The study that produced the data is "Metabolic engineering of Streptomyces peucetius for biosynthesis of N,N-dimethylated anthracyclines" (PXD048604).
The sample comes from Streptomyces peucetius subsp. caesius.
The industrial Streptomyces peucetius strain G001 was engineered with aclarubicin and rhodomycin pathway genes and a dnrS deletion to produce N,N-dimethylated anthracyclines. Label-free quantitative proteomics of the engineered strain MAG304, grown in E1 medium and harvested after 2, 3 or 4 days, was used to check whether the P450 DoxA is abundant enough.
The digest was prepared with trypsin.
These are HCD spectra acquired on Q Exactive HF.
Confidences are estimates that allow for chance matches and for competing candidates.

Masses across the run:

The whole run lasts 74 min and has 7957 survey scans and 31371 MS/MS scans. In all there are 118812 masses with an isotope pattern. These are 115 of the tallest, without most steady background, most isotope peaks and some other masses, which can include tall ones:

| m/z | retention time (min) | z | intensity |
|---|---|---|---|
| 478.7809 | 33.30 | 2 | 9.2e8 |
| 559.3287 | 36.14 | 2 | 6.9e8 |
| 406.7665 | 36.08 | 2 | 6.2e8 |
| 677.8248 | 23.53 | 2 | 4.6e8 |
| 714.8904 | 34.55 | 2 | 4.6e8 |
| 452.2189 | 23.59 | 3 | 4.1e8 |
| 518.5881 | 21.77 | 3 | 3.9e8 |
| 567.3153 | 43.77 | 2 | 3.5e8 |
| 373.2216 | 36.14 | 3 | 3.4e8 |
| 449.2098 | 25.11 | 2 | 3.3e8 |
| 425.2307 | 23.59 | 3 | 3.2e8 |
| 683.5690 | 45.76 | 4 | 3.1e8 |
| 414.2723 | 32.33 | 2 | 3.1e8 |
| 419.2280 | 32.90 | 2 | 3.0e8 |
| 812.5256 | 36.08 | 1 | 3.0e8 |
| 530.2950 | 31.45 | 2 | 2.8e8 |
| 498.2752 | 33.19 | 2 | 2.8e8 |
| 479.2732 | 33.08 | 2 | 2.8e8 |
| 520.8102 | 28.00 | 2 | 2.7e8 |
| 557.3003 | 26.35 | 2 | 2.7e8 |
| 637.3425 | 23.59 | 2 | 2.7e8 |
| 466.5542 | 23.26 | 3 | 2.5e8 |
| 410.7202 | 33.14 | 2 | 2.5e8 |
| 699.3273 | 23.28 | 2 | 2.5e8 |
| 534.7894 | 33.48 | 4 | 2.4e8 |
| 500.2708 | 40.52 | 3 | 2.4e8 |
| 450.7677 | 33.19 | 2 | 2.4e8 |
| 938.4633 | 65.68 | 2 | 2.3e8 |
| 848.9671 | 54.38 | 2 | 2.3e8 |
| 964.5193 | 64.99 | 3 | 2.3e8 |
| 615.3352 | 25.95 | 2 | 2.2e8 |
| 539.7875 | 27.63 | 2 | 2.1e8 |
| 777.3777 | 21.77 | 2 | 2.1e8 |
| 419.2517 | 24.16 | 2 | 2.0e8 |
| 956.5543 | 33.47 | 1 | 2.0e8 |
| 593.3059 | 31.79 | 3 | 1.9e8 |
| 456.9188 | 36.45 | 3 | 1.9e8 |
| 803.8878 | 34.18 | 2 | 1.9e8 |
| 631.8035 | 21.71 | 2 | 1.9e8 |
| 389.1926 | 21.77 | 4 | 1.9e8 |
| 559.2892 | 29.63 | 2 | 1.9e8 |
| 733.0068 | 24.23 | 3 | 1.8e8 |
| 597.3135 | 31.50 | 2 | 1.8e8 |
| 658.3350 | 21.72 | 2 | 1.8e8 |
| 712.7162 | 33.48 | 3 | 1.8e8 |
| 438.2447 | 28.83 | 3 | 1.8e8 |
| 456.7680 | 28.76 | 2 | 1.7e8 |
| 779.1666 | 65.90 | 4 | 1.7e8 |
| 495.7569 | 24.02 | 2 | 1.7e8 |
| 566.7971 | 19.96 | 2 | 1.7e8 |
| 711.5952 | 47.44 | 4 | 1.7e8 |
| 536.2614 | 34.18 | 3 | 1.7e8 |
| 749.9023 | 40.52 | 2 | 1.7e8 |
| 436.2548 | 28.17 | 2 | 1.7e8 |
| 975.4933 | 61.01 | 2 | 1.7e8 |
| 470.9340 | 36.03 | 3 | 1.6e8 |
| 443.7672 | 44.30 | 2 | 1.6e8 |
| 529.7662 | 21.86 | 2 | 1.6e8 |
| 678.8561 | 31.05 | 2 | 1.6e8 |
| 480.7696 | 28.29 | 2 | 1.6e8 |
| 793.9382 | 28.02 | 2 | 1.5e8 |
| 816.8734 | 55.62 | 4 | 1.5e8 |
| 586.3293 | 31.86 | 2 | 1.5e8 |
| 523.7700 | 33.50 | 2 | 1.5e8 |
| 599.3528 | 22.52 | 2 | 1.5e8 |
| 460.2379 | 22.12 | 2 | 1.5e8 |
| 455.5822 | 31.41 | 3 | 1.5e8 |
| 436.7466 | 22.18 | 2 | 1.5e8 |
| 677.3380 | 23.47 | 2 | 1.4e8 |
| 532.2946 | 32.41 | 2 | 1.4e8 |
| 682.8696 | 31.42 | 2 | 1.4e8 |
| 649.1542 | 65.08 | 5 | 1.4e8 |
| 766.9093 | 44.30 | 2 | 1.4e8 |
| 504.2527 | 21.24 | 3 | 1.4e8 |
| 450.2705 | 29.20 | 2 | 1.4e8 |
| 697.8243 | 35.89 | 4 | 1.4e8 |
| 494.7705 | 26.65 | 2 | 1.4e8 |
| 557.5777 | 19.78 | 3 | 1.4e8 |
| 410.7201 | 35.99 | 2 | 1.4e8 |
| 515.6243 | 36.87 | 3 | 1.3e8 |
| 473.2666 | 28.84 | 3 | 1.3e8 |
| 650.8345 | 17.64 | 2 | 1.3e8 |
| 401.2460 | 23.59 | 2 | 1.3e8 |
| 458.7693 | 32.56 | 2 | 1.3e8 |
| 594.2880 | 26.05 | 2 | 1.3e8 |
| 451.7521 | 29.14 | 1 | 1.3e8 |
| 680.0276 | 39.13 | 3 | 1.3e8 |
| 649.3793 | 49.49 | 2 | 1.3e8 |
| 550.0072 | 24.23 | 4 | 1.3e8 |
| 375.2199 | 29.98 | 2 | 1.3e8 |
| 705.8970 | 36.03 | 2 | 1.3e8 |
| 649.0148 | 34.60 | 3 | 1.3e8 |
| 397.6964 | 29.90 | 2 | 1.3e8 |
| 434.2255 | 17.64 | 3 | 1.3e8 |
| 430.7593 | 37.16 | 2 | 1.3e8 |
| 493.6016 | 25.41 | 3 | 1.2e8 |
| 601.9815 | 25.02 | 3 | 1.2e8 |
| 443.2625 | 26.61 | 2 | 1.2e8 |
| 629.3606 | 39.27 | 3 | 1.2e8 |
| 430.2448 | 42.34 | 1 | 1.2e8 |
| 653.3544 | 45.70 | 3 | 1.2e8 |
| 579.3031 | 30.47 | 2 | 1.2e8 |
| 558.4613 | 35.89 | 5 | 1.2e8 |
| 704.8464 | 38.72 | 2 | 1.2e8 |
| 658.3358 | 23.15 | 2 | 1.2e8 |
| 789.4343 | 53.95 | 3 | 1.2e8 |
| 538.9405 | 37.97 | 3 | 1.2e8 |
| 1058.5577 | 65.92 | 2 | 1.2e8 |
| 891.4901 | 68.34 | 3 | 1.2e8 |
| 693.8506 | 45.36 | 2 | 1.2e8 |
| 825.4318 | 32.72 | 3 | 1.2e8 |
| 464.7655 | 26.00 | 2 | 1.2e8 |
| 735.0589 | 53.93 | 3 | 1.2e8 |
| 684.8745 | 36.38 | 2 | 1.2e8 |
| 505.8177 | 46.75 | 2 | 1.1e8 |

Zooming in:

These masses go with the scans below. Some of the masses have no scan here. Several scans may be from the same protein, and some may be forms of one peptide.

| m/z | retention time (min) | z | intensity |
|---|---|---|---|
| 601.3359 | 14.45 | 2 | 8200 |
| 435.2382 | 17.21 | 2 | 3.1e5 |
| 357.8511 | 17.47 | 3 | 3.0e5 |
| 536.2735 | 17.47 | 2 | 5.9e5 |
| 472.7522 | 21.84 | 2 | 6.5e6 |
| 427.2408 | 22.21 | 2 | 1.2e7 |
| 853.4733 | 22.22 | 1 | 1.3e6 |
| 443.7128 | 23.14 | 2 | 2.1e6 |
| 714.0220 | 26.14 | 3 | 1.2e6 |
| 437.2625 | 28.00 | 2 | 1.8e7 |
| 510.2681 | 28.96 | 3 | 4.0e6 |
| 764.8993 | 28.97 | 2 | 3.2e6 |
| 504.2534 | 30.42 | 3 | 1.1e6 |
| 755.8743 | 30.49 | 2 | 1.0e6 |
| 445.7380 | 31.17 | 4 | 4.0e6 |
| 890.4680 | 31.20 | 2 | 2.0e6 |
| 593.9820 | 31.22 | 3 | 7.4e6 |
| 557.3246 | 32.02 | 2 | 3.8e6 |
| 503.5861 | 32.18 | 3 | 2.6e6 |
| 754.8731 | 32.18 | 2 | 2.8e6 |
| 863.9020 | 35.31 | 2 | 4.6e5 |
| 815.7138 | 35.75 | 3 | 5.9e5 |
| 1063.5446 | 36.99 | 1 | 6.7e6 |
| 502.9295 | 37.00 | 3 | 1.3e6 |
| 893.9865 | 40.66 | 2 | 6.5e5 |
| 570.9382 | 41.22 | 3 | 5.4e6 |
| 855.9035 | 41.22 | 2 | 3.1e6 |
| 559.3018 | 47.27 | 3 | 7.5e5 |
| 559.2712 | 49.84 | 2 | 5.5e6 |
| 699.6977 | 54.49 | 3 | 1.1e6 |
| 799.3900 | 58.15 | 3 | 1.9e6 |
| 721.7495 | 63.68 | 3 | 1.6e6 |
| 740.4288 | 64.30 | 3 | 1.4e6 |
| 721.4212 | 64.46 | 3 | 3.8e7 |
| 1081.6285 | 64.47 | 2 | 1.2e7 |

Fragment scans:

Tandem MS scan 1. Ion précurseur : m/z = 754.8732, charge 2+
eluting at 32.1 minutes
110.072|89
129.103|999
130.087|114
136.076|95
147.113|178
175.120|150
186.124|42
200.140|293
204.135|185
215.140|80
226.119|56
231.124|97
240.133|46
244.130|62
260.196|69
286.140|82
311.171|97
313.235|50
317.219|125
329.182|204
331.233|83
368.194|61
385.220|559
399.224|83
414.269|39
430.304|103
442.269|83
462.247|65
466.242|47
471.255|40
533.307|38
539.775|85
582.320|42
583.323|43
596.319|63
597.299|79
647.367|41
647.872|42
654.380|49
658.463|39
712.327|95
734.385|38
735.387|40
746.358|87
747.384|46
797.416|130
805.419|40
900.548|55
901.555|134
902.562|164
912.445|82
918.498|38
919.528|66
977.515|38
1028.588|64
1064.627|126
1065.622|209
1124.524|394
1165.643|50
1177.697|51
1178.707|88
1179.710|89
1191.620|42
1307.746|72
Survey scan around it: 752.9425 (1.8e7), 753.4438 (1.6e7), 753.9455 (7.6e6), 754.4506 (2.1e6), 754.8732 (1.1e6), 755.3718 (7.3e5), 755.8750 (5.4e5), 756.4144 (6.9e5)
Labelled peaks:
mz,ion
175.120,y1
533.307,y5
797.416,y7
912.445,y8
1124.524,y10
385.220,b3
597.299,b5
712.327,b6
368.194,b3-NH3
746.358,prec-NH3++
136.076,imm. Y
Call: RLDPDDTYSSALR - 0.90
Looks chimeric with: VDKHSNLHFIIGK (2+), giving y1 147.113, y2 204.135, y3 317.219, y4 430.304, y9 1028.588, y10 1165.643

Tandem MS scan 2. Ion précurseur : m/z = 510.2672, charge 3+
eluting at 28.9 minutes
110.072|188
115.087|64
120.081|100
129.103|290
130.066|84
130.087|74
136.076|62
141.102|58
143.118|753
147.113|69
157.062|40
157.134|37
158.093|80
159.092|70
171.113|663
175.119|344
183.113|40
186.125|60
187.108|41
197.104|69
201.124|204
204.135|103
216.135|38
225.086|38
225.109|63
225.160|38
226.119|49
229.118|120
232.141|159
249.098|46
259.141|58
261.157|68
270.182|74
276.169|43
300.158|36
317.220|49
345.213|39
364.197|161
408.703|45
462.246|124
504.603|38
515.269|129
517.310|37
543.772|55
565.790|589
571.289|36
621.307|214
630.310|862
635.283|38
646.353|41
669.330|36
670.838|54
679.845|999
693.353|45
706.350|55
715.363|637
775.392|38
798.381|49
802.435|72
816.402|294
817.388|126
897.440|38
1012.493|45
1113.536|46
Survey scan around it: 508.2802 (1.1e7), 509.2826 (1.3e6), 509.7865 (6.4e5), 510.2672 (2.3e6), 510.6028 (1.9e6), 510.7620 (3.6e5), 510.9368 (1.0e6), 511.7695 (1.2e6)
Labelled peaks:
mz,ion
175.119,y1
276.169,y2
462.246,y3
816.402,y6
408.703,y6++
515.269,y8++
565.790,y9++
630.310,y10++
679.845,y11++
715.363,y12++
171.113,b2
270.182,b3
158.093,y1-NH3
259.141,y2-NH3
1012.493,y8-NH3
1113.536,y9-NH3
621.307,y10-H2O++
670.838,y11-H2O++
669.330,b12-NH3++
143.118,a2
201.124,internal VE-CO
226.119,internal PQ
229.118,internal VE
300.158,internal AVE
159.092,imm. W
Call: VAVETGRPQEWTR - 0.99

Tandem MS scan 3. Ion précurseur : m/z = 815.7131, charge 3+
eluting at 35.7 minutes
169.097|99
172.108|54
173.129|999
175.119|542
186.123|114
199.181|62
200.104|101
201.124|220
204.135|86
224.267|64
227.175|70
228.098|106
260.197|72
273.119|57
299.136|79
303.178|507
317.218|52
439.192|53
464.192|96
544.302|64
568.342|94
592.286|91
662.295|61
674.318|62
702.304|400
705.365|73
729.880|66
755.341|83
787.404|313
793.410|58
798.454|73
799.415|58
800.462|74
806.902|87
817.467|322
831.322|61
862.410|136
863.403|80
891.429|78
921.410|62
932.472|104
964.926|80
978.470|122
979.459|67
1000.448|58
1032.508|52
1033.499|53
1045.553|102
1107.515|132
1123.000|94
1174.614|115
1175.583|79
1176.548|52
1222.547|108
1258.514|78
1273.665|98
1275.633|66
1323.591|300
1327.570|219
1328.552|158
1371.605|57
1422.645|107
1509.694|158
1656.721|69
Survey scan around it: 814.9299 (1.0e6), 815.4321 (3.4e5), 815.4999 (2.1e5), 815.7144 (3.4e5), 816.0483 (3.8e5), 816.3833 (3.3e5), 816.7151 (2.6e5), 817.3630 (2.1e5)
Labelled peaks:
mz,ion
175.119,y1
464.192,y3
592.286,y4
705.365,y5
891.429,y7
978.470,y8
1107.515,y9
1222.547,y10
1323.591,y11
662.295,y11++
1422.645,y12
1509.694,y13
755.341,y13++
1656.721,y14
921.410,y16++
964.926,y17++
1000.448,y18++
1123.000,y21++
201.124,b2
173.129,a2
273.119,internal SAN
Call: TVSGTASANFSVTDESGELKC[+57.0215]ER - 0.99

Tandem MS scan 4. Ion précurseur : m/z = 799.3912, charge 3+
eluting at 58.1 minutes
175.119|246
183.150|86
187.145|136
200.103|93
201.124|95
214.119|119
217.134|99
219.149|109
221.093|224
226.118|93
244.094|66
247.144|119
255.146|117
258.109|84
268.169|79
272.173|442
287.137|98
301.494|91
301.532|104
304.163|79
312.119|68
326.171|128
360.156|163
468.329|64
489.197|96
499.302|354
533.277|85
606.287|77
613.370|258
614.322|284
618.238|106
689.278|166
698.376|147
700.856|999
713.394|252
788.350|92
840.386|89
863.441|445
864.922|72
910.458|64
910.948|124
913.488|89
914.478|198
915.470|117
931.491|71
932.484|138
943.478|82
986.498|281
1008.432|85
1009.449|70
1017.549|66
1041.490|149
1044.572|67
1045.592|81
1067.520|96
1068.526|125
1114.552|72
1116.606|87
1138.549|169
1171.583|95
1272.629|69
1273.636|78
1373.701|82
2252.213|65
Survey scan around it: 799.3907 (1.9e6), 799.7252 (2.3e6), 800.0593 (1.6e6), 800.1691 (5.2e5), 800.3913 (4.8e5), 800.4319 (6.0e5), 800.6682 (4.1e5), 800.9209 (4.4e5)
Labelled peaks: nothing assigned
Call: not identified

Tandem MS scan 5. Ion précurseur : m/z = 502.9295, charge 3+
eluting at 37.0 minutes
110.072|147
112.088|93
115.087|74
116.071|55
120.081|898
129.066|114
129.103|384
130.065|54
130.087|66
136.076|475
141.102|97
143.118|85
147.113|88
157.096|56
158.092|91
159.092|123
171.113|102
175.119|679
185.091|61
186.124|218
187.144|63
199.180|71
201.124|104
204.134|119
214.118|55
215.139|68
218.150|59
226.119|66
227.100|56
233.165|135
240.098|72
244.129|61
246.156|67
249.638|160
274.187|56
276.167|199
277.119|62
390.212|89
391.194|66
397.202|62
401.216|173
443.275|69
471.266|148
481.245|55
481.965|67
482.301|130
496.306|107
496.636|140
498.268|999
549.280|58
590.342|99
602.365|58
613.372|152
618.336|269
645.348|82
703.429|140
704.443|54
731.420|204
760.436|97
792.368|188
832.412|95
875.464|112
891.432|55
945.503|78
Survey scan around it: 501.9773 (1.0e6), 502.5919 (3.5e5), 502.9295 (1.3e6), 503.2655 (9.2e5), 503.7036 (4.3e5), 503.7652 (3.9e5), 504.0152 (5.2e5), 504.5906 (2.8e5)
Labelled peaks:
mz,ion
175.119,y1
401.216,y3
498.268,y4
249.638,y4++
471.266,b4
618.336,b5
731.420,b6
158.092,y1-NH3
481.245,y4-NH3
443.275,a4
590.342,a5
703.429,a6
112.088,imm. R-NH3
120.081,imm. F
136.076,imm. Y
Call: SRQVFLYDPPER - 0.99

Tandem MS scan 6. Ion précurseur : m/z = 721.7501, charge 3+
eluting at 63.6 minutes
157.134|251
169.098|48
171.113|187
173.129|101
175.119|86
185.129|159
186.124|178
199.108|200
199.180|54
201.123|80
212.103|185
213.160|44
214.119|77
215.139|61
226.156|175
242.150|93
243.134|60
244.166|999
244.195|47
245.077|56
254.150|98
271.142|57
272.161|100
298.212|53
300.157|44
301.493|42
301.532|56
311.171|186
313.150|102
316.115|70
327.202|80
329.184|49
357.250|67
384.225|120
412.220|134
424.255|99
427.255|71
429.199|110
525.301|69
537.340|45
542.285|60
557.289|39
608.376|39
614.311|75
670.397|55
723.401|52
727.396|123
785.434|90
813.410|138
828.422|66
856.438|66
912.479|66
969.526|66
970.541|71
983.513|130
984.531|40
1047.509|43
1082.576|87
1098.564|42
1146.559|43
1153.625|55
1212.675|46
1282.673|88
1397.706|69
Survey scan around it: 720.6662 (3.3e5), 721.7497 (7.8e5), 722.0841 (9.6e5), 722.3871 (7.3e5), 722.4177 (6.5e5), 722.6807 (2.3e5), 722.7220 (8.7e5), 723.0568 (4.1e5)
Labelled peaks:
mz,ion
244.166,y2
357.250,y3
785.434,y7
970.541,y9
1212.675,y11
199.108,b2
313.150,b3
412.220,b4
525.301,b5
226.156,y2-H2O
327.202,y6-NH3++
384.225,y7-H2O++
1082.576,y10-NH3
171.113,a2
298.212,internal LIA
300.157,internal LEG
311.171,internal PNV
424.255,internal PNVL
427.255,internal IALE
429.199,internal ELEG
537.340,internal PNVLI
608.376,internal PNVLIA
Call: TPNVLIALELEGKN[+0.9840]ELAIPK - 0.85; or something unlisted - 0.15

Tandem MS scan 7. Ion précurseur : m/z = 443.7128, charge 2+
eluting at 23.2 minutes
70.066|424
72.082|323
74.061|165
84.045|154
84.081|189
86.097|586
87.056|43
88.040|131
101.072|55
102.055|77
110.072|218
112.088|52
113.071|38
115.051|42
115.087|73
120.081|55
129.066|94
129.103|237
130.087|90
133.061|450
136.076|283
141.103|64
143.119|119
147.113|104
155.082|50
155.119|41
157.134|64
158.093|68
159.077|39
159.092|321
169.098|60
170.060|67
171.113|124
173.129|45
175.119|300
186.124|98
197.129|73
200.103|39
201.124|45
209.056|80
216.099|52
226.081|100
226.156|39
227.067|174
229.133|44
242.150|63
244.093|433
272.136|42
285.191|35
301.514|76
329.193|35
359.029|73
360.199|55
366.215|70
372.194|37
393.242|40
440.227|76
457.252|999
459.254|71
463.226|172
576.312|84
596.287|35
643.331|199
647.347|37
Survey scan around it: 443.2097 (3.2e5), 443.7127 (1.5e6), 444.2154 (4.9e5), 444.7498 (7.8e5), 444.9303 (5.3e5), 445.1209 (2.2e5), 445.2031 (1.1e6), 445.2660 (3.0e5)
Labelled peaks:
mz,ion
175.119,y1
360.199,y3
457.252,y4
229.133,y4++
643.331,y5
244.093,b2
158.093,y1-NH3
272.136,y2-NH3
440.227,y4-NH3
226.081,b2-H2O
227.067,b2-NH3
88.040,a1
216.099,a2
70.066,imm. P
84.045,imm. Q-NH3
87.056,imm. N
101.072,imm. Q
112.088,imm. R-NH3
159.092,imm. W
Call: DQWPANR - 0.95

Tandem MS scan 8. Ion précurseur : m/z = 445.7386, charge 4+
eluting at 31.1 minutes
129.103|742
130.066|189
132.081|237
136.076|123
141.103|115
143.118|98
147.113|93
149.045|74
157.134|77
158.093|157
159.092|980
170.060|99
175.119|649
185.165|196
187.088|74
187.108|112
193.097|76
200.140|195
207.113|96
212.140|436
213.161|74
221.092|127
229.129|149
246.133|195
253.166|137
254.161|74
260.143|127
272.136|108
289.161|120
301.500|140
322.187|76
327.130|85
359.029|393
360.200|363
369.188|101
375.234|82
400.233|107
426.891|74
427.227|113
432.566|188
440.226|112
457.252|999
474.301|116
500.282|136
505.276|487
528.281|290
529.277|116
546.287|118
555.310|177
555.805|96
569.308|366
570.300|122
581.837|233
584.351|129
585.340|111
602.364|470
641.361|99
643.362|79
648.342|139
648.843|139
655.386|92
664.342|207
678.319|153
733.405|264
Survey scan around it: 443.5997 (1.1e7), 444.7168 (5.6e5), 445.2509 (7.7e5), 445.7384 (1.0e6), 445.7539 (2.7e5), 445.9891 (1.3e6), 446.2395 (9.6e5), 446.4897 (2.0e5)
Against scan 7, this peptide measures about 893.51 Da heavier. Recurring here: that scan's y1, y3, y4 and y4++.
Labelled peaks:
mz,ion
175.119,y1
289.161,y2
360.200,y3
457.252,y4
229.129,y4++
570.300,y9++
528.281,b4
641.361,b5
505.276,b8++
569.308,b9++
158.093,y1-NH3
272.136,y2-NH3
440.226,y4-NH3
253.166,b2-NH3
500.282,a4
369.188,internal PRD
159.092,imm. W
Call: IREELPRDQWPANR - 0.99

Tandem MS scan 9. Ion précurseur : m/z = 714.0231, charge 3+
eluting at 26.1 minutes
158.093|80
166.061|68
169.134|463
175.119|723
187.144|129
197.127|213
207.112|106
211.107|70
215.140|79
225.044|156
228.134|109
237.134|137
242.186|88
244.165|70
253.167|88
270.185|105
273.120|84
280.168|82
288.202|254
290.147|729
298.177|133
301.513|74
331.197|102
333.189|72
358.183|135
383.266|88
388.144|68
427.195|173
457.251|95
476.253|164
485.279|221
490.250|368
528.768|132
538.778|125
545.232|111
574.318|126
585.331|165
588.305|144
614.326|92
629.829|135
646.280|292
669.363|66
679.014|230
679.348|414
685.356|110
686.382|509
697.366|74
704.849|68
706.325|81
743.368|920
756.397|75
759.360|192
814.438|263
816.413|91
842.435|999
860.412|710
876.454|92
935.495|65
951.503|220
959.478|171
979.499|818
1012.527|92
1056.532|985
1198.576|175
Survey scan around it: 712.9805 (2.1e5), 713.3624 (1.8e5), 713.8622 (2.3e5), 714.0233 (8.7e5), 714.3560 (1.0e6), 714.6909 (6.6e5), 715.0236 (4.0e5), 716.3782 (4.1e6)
Labelled peaks: nothing assigned
Call: none found

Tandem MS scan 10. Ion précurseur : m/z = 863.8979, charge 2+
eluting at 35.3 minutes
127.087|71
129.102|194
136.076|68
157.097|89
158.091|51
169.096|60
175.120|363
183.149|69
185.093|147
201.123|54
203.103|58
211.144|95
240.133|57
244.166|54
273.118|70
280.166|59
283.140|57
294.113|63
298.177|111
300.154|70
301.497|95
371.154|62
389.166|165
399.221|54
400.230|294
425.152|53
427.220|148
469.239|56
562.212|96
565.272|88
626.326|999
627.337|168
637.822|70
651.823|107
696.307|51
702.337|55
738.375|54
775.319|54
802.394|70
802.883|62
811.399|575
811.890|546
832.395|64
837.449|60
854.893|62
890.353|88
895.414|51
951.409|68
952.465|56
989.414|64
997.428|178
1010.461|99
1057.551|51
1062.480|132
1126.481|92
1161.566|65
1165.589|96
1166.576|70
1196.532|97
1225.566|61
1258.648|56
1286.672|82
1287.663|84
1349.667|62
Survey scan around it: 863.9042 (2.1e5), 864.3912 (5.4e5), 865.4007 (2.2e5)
Labelled peaks:
mz,ion
294.113,y3
425.152,y4
562.212,y5
775.319,y8
890.353,y9
989.414,y10
1126.481,y11
1225.566,y12
203.103,b2
389.166,b4
738.375,b7
837.449,b8
952.465,b9
1165.589,b12
651.823,b13++
1062.480,y11-CH4SO
185.093,b2-H2O
371.154,b4-H2O
854.893,prec-H2O++
Call: TTGEIVHVDGGVHMM[+15.9949]GA - 0.85; or TTGEIVHVDGGVHM[+15.9949]MGA - 0.10
The fragments leave the site open.

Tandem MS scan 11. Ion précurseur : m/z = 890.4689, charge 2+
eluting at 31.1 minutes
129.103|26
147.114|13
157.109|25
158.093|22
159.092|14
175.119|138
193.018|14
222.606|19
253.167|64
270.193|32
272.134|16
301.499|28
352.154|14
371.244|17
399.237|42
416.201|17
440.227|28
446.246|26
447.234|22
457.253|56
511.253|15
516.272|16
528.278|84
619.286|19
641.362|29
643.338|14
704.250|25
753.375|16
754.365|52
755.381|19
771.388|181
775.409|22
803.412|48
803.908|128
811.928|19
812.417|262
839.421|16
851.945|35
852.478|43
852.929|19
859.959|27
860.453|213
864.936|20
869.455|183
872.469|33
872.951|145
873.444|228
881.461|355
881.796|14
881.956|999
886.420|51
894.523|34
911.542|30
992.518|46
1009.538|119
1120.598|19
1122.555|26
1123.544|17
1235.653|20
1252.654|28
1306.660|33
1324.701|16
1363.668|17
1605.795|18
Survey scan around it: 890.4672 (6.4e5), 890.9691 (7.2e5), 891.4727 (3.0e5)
The same neutral mass as scan 8, in a different charge state and at about the same time. The peaks in common include scan 8's b4, b5, y1 and y4.
Labelled peaks:
mz,ion
175.119,y1
457.253,y4
643.338,y5
771.388,y6
886.420,y7
1252.654,y10
270.193,b2
399.237,b3
528.278,b4
641.362,b5
894.523,b7
1009.538,b8
1605.795,b13
803.412,b13++
157.109,y1-H2O
158.093,y1-NH3
272.134,y2-NH3
440.227,y4-NH3
754.365,y6-NH3
1122.555,y9-NH3
253.167,b2-NH3
511.253,b4-NH3
992.518,b8-NH3
1306.660,b10-NH3
371.244,a3
881.461,prec-H2O++
881.956,prec-NH3++
159.092,imm. W
Call: IREELPRDQWPANR - 0.99

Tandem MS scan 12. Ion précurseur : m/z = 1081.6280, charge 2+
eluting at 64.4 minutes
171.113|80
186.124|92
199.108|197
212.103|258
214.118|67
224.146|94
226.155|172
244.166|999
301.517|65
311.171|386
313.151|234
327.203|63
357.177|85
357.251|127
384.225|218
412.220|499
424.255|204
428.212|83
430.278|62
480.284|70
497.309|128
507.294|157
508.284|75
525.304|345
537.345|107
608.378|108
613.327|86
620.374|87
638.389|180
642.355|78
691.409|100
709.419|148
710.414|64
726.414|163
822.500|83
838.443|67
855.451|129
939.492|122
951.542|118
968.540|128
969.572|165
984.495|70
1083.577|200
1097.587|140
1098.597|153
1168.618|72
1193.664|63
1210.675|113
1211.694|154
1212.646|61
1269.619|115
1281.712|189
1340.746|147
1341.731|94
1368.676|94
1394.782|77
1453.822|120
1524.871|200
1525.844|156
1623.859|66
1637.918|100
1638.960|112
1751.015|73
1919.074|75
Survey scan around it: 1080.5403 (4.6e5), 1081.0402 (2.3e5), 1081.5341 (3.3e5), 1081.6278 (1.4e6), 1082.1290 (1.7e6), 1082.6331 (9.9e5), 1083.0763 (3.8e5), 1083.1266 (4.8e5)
Relative to scan 6, this peptide measures about 0.99 Da lighter. Shared peaks include that scan's b2, b3, b4, b5, y2 and y3. Moved by the same mass: that scan's y9 to 969.572, y11 to 1211.694.
Labelled peaks:
mz,ion
244.166,y2
357.251,y3
969.572,y9
1098.597,y10
1211.694,y11
1340.746,y12
1453.822,y13
1524.871,y14
1637.918,y15
1751.015,y16
199.108,b2
313.151,b3
412.220,b4
525.304,b5
638.389,b6
709.419,b7
822.500,b8
951.542,b9
1193.664,b11
1919.074,b18
226.155,y2-H2O
507.294,b5-H2O
508.284,b5-NH3
620.374,b6-H2O
691.409,b7-H2O
171.113,a2
384.225,a4
497.309,a5
186.124,internal GK
212.103,internal PN
214.118,internal NV
311.171,internal PNV
327.203,internal NVL
357.177,internal NEL
424.255,internal PNVL
428.212,internal NELA
608.378,internal PNVLIA
Call: TPNVLIALELEGKNELAIPK - 0.99

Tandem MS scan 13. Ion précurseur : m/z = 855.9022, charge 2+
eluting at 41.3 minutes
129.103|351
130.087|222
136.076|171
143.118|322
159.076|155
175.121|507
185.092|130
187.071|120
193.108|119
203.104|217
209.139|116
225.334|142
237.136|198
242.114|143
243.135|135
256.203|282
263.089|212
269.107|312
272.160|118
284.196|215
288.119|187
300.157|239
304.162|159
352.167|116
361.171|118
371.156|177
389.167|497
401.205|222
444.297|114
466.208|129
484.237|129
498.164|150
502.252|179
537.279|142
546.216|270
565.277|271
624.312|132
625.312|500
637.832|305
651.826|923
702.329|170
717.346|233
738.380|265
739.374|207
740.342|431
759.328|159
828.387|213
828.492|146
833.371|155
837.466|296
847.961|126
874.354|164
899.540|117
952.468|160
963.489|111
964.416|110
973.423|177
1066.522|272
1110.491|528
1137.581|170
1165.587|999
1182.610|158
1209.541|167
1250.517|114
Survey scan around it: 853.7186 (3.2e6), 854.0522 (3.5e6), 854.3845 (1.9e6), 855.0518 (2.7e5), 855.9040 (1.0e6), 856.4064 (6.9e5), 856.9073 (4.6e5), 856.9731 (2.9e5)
Against scan 10, the neutral mass is about 15.99 Da lighter. The peaks in common include that scan's b2, b4, b7, b9, b12 and b13++. Moved by the same mass: that scan's y5 to 546.216, y8 to 759.328, y9 to 874.354, y10 to 973.423, y11 to 1110.491.
Labelled peaks:
mz,ion
546.216,y5
759.328,y8
874.354,y9
973.423,y10
1110.491,y11
1209.541,y12
203.104,b2
389.167,b4
502.252,b5
738.380,b7
952.468,b9
1066.522,b11
1165.587,b12
651.826,b13++
717.346,b14++
185.092,b2-H2O
242.114,b3-H2O
371.156,b4-H2O
484.237,b5-H2O
361.171,a4
288.119,internal TGE
300.157,internal GEI
401.205,internal TGEI
Call: TTGEIVHVDGGVHMMGA - 0.99

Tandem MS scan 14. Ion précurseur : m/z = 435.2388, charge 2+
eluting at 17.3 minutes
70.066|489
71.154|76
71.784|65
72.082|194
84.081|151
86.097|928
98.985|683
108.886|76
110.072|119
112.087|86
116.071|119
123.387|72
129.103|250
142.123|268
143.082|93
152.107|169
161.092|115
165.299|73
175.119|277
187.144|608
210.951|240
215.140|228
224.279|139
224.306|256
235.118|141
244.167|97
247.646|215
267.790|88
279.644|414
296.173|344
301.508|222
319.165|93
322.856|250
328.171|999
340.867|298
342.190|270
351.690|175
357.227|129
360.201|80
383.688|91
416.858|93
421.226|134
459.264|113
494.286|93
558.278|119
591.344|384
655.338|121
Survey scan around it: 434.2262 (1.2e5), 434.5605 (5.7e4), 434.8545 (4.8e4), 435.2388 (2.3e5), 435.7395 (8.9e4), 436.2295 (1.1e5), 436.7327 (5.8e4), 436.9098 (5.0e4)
Labelled peaks:
mz,ion
175.119,y1
421.226,y3
558.278,y4
279.644,y4++
655.338,y5
328.171,y5++
215.140,b2
357.227,y3-CH4SO
494.286,y4-CH4SO
247.646,y4-CH4SO++
296.173,y5-CH4SO++
187.144,a2
235.118,internal PH
70.066,imm. P
72.082,imm. V
86.097,imm. L/I
110.072,imm. H
112.087,imm. R-NH3
Call: LTPHM[+15.9949]VR - 0.95

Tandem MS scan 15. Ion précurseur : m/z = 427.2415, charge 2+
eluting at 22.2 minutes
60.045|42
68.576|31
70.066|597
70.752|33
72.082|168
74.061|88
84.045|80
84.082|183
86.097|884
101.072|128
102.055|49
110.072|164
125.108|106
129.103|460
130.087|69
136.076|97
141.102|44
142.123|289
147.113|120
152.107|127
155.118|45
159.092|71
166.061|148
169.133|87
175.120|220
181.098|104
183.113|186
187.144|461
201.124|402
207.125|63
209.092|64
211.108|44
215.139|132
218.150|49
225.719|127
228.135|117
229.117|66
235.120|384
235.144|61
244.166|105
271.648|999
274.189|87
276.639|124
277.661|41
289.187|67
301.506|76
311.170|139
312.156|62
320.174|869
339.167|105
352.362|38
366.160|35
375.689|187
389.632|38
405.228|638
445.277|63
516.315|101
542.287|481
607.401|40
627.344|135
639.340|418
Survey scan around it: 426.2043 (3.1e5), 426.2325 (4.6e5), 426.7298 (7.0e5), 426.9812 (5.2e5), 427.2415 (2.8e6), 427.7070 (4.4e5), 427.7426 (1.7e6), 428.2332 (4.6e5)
Compared with scan 14, the neutral mass is about 15.99 Da lighter. Shared peaks include scan 14's b2 and y1. Shifted by that mass, divided by the ion's charge: that scan's y3 to 405.228, y4 to 542.287, y4++ to 271.648, y5 to 639.340, y5++ to 320.174.
Labelled peaks:
mz,ion
175.120,y1
274.189,y2
405.228,y3
542.287,y4
271.648,y4++
639.340,y5
320.174,y5++
215.139,b2
187.144,a2
207.125,internal PH-CO
235.120,internal PH
366.160,internal PHM
70.066,imm. P
72.082,imm. V
74.061,imm. T
86.097,imm. L/I
110.072,imm. H
Call: LTPHMVR - 0.95

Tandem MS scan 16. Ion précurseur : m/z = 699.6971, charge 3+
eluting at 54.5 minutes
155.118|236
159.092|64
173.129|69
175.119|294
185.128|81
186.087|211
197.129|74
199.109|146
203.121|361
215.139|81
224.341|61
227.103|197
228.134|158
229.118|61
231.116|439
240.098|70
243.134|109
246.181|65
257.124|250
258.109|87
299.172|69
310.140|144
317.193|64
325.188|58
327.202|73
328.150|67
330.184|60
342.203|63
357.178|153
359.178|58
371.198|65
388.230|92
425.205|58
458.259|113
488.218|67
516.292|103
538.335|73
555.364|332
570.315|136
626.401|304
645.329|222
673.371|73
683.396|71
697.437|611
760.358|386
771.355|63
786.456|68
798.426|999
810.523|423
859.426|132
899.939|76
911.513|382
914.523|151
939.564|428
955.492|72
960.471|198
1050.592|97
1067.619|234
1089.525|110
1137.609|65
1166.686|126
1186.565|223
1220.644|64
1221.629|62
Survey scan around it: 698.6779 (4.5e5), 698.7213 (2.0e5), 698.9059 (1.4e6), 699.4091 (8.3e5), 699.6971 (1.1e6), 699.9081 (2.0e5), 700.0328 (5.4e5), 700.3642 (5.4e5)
Labelled peaks:
mz,ion
175.119,y1
317.193,y3
388.230,y4
516.292,y5
645.329,y6
760.358,y7
859.426,y8
960.471,y9
1089.525,y10
1186.565,y11
229.118,b4++
570.315,b5
683.396,b6
342.203,b6++
798.426,b7
911.513,b8
1137.609,b10
371.198,y4-NH3
1220.644,b11-H2O
1221.629,b11-NH3
228.134,internal GGL
310.140,internal PET-H2O
328.150,internal PET
159.092,imm. W
Call: RWGGLIDLPETVDEQAAAR - 0.99

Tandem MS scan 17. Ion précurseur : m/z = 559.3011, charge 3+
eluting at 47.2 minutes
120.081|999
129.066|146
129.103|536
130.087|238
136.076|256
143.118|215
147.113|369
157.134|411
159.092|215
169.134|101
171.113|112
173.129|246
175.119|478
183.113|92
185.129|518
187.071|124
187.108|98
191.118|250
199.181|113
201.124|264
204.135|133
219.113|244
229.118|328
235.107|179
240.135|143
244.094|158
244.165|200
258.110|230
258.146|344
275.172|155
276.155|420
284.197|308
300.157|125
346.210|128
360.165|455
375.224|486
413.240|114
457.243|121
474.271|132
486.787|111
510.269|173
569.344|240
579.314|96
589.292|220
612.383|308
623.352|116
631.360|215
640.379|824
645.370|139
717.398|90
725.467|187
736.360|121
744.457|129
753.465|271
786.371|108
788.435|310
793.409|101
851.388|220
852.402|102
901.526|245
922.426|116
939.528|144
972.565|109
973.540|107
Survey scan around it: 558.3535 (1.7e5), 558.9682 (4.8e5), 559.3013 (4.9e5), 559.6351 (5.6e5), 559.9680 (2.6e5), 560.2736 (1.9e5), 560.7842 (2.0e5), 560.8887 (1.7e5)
Labelled peaks:
mz,ion
147.113,y1
204.135,y2
275.172,y3
346.210,y4
474.271,y5
589.292,y6
736.360,y7
851.388,y8
922.426,y9
569.344,b5
640.379,b6
753.465,b7
939.528,b9
129.103,y1-H2O
130.087,y1-NH3
187.108,y2-NH3
258.146,y3-NH3
457.243,y5-NH3
360.165,y7-NH3++
120.081,b2-NH3++
623.352,b6-NH3
612.383,a6
725.467,a7
300.157,internal LAD
Call: VRELAALADFDQAAGK as its M+1 isotope - 0.99

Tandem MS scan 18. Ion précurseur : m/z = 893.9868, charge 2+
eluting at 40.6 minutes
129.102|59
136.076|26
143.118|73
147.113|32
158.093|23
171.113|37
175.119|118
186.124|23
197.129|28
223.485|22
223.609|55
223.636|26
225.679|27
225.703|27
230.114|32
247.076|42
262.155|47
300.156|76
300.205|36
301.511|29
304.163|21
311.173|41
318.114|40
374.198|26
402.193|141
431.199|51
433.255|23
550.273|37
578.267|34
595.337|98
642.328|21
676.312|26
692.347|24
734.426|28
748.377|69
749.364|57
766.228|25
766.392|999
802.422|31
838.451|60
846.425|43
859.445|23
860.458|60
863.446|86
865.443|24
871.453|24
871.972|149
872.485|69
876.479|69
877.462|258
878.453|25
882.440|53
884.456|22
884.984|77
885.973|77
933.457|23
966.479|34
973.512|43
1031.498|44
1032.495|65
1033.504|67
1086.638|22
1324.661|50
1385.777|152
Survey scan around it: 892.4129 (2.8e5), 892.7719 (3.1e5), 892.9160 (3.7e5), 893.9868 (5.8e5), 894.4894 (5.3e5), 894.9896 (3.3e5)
Labelled peaks:
mz,ion
175.119,y1
860.458,y9
1086.638,y11
1385.777,y14
402.193,b3
158.093,y1-NH3
374.198,a3
884.984,prec-H2O++
Call: MNRPTTLITGATQGLGR - 0.90

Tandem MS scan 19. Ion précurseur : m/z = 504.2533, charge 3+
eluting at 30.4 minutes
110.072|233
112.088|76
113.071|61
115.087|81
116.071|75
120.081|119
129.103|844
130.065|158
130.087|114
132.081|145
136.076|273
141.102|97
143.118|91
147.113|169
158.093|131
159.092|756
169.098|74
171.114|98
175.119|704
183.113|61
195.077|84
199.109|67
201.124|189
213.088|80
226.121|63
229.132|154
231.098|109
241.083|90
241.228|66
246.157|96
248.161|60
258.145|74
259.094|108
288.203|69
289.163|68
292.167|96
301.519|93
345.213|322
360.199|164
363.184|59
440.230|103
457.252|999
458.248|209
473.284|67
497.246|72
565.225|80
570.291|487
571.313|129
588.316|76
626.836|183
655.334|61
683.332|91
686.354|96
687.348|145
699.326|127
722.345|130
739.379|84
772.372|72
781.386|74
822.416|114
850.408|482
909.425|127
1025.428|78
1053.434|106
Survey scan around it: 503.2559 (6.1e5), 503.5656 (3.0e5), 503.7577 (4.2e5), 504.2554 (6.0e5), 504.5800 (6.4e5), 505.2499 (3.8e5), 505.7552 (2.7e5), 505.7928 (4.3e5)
Relative to scan 11, the neutral mass is about 269.19 Da lighter. Shared peaks include that scan's y1 and y4. Shifted by that mass: scan 11's b4 to 259.094 (b2 here).
Labelled peaks:
mz,ion
175.119,y1
289.163,y2
360.199,y3
457.252,y4
229.132,y4++
570.291,y9++
626.836,y10++
259.094,b2
158.093,y1-NH3
440.230,y4-NH3
241.083,b2-H2O
722.345,b6-H2O
850.408,b7-H2O
231.098,a2
141.102,internal PA-CO
169.098,internal PA
497.246,internal PRDQ
683.332,internal PRDQW
112.088,imm. R-NH3
159.092,imm. W
Call: EELPRDQWPANR - 0.99

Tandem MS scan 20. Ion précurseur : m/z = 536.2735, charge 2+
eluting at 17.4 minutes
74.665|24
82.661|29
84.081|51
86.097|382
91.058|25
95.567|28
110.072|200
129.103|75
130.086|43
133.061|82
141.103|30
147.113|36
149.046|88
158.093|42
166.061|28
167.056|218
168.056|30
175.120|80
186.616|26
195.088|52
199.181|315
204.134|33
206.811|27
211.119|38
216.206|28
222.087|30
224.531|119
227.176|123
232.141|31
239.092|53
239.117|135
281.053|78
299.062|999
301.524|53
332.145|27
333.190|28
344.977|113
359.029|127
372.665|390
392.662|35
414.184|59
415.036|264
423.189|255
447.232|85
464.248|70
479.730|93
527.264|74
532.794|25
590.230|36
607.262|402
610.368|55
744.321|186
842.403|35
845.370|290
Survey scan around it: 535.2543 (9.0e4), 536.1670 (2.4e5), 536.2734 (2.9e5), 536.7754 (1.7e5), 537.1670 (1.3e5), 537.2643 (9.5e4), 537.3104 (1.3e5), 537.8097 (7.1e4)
Labelled peaks:
mz,ion
175.120,y1
232.141,y2
333.190,y3
447.232,y4
607.262,y5
744.321,y6
372.665,y6++
845.370,y7
423.189,y7++
479.730,y8++
227.176,b2
158.093,y1-NH3
590.230,y5-NH3
414.184,y7-H2O++
199.181,a2
527.264,prec-H2O++
211.119,internal TH-CO
239.117,internal TH
86.097,imm. L/I
110.072,imm. H
Call: LLTHC[+57.0215]NTGR - 0.99

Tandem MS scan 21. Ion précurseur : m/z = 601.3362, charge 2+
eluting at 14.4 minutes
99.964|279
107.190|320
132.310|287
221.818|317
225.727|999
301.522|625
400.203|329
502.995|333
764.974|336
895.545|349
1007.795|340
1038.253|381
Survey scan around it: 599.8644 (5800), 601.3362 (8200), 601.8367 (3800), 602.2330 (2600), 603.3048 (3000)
Labelled peaks: nothing assigned
Call: not identified

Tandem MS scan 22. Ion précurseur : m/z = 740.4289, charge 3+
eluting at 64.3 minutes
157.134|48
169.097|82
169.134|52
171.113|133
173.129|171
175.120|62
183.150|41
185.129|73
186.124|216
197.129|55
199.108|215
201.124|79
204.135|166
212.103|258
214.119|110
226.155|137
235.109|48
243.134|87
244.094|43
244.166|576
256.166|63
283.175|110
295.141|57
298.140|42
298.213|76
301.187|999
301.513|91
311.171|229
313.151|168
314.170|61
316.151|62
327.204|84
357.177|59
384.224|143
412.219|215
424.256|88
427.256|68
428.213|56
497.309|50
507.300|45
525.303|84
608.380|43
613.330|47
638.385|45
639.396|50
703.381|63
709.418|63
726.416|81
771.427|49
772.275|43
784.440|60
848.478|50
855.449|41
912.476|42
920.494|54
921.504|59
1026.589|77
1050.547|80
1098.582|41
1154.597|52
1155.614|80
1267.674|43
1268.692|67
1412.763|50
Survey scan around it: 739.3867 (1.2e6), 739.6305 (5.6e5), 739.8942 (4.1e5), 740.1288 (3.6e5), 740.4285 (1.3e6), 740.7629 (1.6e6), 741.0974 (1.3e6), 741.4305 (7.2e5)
Labelled peaks:
mz,ion
204.135,y1
301.187,y2
1026.589,y9
199.108,b2
313.151,b3
412.219,b4
525.303,b5
638.385,b6
709.418,b7
186.124,y1-H2O
283.175,y2-H2O
295.141,b3-H2O
507.300,b5-H2O
171.113,a2
384.224,a4
497.309,a5
298.213,internal LIA
311.171,internal PNV
314.170,internal ALE
327.204,internal NVL
357.177,internal NEL
424.256,internal PNVL
427.256,internal IALE
428.213,internal NELA
608.380,internal PNVLIA
Call: TPNVLIALELEGKNELAIPK[+57.0215] - 0.35; or something unlisted - 0.65

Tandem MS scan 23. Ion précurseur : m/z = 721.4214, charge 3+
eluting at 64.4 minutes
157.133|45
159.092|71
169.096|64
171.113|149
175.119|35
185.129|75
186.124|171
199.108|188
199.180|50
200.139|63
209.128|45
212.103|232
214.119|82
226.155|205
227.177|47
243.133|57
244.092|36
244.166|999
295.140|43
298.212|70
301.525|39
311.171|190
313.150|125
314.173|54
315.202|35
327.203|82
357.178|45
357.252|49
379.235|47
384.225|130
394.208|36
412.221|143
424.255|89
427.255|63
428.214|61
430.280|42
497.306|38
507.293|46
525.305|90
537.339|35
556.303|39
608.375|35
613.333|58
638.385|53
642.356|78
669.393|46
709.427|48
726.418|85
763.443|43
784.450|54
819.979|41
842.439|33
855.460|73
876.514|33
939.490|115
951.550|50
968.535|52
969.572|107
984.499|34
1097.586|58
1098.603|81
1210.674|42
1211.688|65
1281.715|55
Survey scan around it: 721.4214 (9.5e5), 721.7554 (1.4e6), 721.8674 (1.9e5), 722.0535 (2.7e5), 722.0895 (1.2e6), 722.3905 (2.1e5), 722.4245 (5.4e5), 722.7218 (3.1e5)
The same neutral mass as scan 12, in a different charge state and at about the same time. Shared peaks include that scan's b6, b7, b9, y2, y3, y9, y10 and y11.
Labelled peaks:
mz,ion
244.166,y2
357.252,y3
784.450,y7
969.572,y9
1098.603,y10
1211.688,y11
199.108,b2
313.150,b3
412.221,b4
525.305,b5
638.385,b6
709.427,b7
951.550,b9
226.155,y2-H2O
327.203,y6-NH3++
384.225,y7-NH3++
295.140,b3-H2O
394.208,b4-H2O
507.293,b5-H2O
171.113,a2
497.306,a5
157.133,internal IA-CO
185.129,internal IA
186.124,internal GK
199.180,internal LI-CO
212.103,internal PN
214.119,internal NV
227.177,internal LI
243.133,internal LE
244.092,internal NE
298.212,internal LIA
311.171,internal PNV
314.173,internal ALE
357.178,internal NEL
424.255,internal PNVL
427.255,internal IALE
428.214,internal NELA
537.339,internal PNVLI
608.375,internal PNVLIA
Call: TPNVLIALELEGKNELAIPK - 0.99

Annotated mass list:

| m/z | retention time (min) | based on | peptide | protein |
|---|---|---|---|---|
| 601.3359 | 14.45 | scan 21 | no label | - |
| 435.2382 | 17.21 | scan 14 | LTPHM[+15.9949]VR | Siderophore-interacting protein (A0ABY6I2I9) |
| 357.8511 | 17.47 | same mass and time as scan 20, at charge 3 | LLTHC[+57.0215]NTGR | - |
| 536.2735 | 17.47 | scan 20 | LLTHC[+57.0215]NTGR | - |
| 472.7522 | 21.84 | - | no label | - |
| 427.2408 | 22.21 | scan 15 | LTPHMVR | Siderophore-interacting protein (A0ABY6I2I9) |
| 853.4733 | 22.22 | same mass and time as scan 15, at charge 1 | LTPHMVR | Siderophore-interacting protein (A0ABY6I2I9) |
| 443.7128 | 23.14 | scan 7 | DQWPANR | Siderophore-interacting protein (A0ABY6I2I9) |
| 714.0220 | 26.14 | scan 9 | no label | - |
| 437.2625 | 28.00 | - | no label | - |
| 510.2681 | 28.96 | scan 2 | VAVETGRPQEWTR | - |
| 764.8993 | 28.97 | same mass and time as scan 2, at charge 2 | VAVETGRPQEWTR | - |
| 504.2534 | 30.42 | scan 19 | EELPRDQWPANR | Siderophore-interacting protein (A0ABY6I2I9) |
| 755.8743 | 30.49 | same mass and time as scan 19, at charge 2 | EELPRDQWPANR | Siderophore-interacting protein (A0ABY6I2I9) |
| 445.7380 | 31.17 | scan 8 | IREELPRDQWPANR | Siderophore-interacting protein (A0ABY6I2I9) |
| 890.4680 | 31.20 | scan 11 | IREELPRDQWPANR | Siderophore-interacting protein (A0ABY6I2I9) |
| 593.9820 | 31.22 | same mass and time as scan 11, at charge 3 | IREELPRDQWPANR | Siderophore-interacting protein (A0ABY6I2I9) |
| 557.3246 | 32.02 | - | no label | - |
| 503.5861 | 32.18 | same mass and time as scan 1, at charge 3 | RLDPDDTYSSALR | - |
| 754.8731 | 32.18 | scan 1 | RLDPDDTYSSALR | - |
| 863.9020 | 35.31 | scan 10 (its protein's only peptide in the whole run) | TTGEIVHVDGGVHMM[+15.9949]GA (site uncertain) | fabI (rests on one peptide) |
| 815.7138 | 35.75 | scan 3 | TVSGTASANFSVTDESGELKC[+57.0215]ER | - |
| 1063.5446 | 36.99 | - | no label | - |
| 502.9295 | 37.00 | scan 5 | SRQVFLYDPPER | - |
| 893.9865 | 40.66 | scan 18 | MNRPTTLITGATQGLGR | - |
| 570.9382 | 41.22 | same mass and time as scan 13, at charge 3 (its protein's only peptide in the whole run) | TTGEIVHVDGGVHMMGA | fabI (rests on one peptide) |
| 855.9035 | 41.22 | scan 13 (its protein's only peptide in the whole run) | TTGEIVHVDGGVHMMGA | fabI (rests on one peptide) |
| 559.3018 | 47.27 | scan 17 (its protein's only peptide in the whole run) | VRELAALADFDQAAGK as its M+1 isotope | histidine kinase (A0ABY6IBI3) (rests on one peptide) |
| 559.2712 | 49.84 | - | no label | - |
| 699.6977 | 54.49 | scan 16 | RWGGLIDLPETVDEQAAAR | - |
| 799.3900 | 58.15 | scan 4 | no label | - |
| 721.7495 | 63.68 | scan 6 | TPNVLIALELEGKN[+0.9840]ELAIPK | - |
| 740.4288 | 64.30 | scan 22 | TPNVLIALELEGKNELAIPK[+57.0215] (only a guess) | - |
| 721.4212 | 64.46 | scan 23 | TPNVLIALELEGKNELAIPK | - |
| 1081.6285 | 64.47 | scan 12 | TPNVLIALELEGKNELAIPK | - |

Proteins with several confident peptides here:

- Scans 7, 8, 11, 14, 15 and 19: 4 peptides of Siderophore-interacting protein (OGH68_06785, A0ABY6I2I9). These scans cover residues 26-32 and 73-86 of its 284 residues.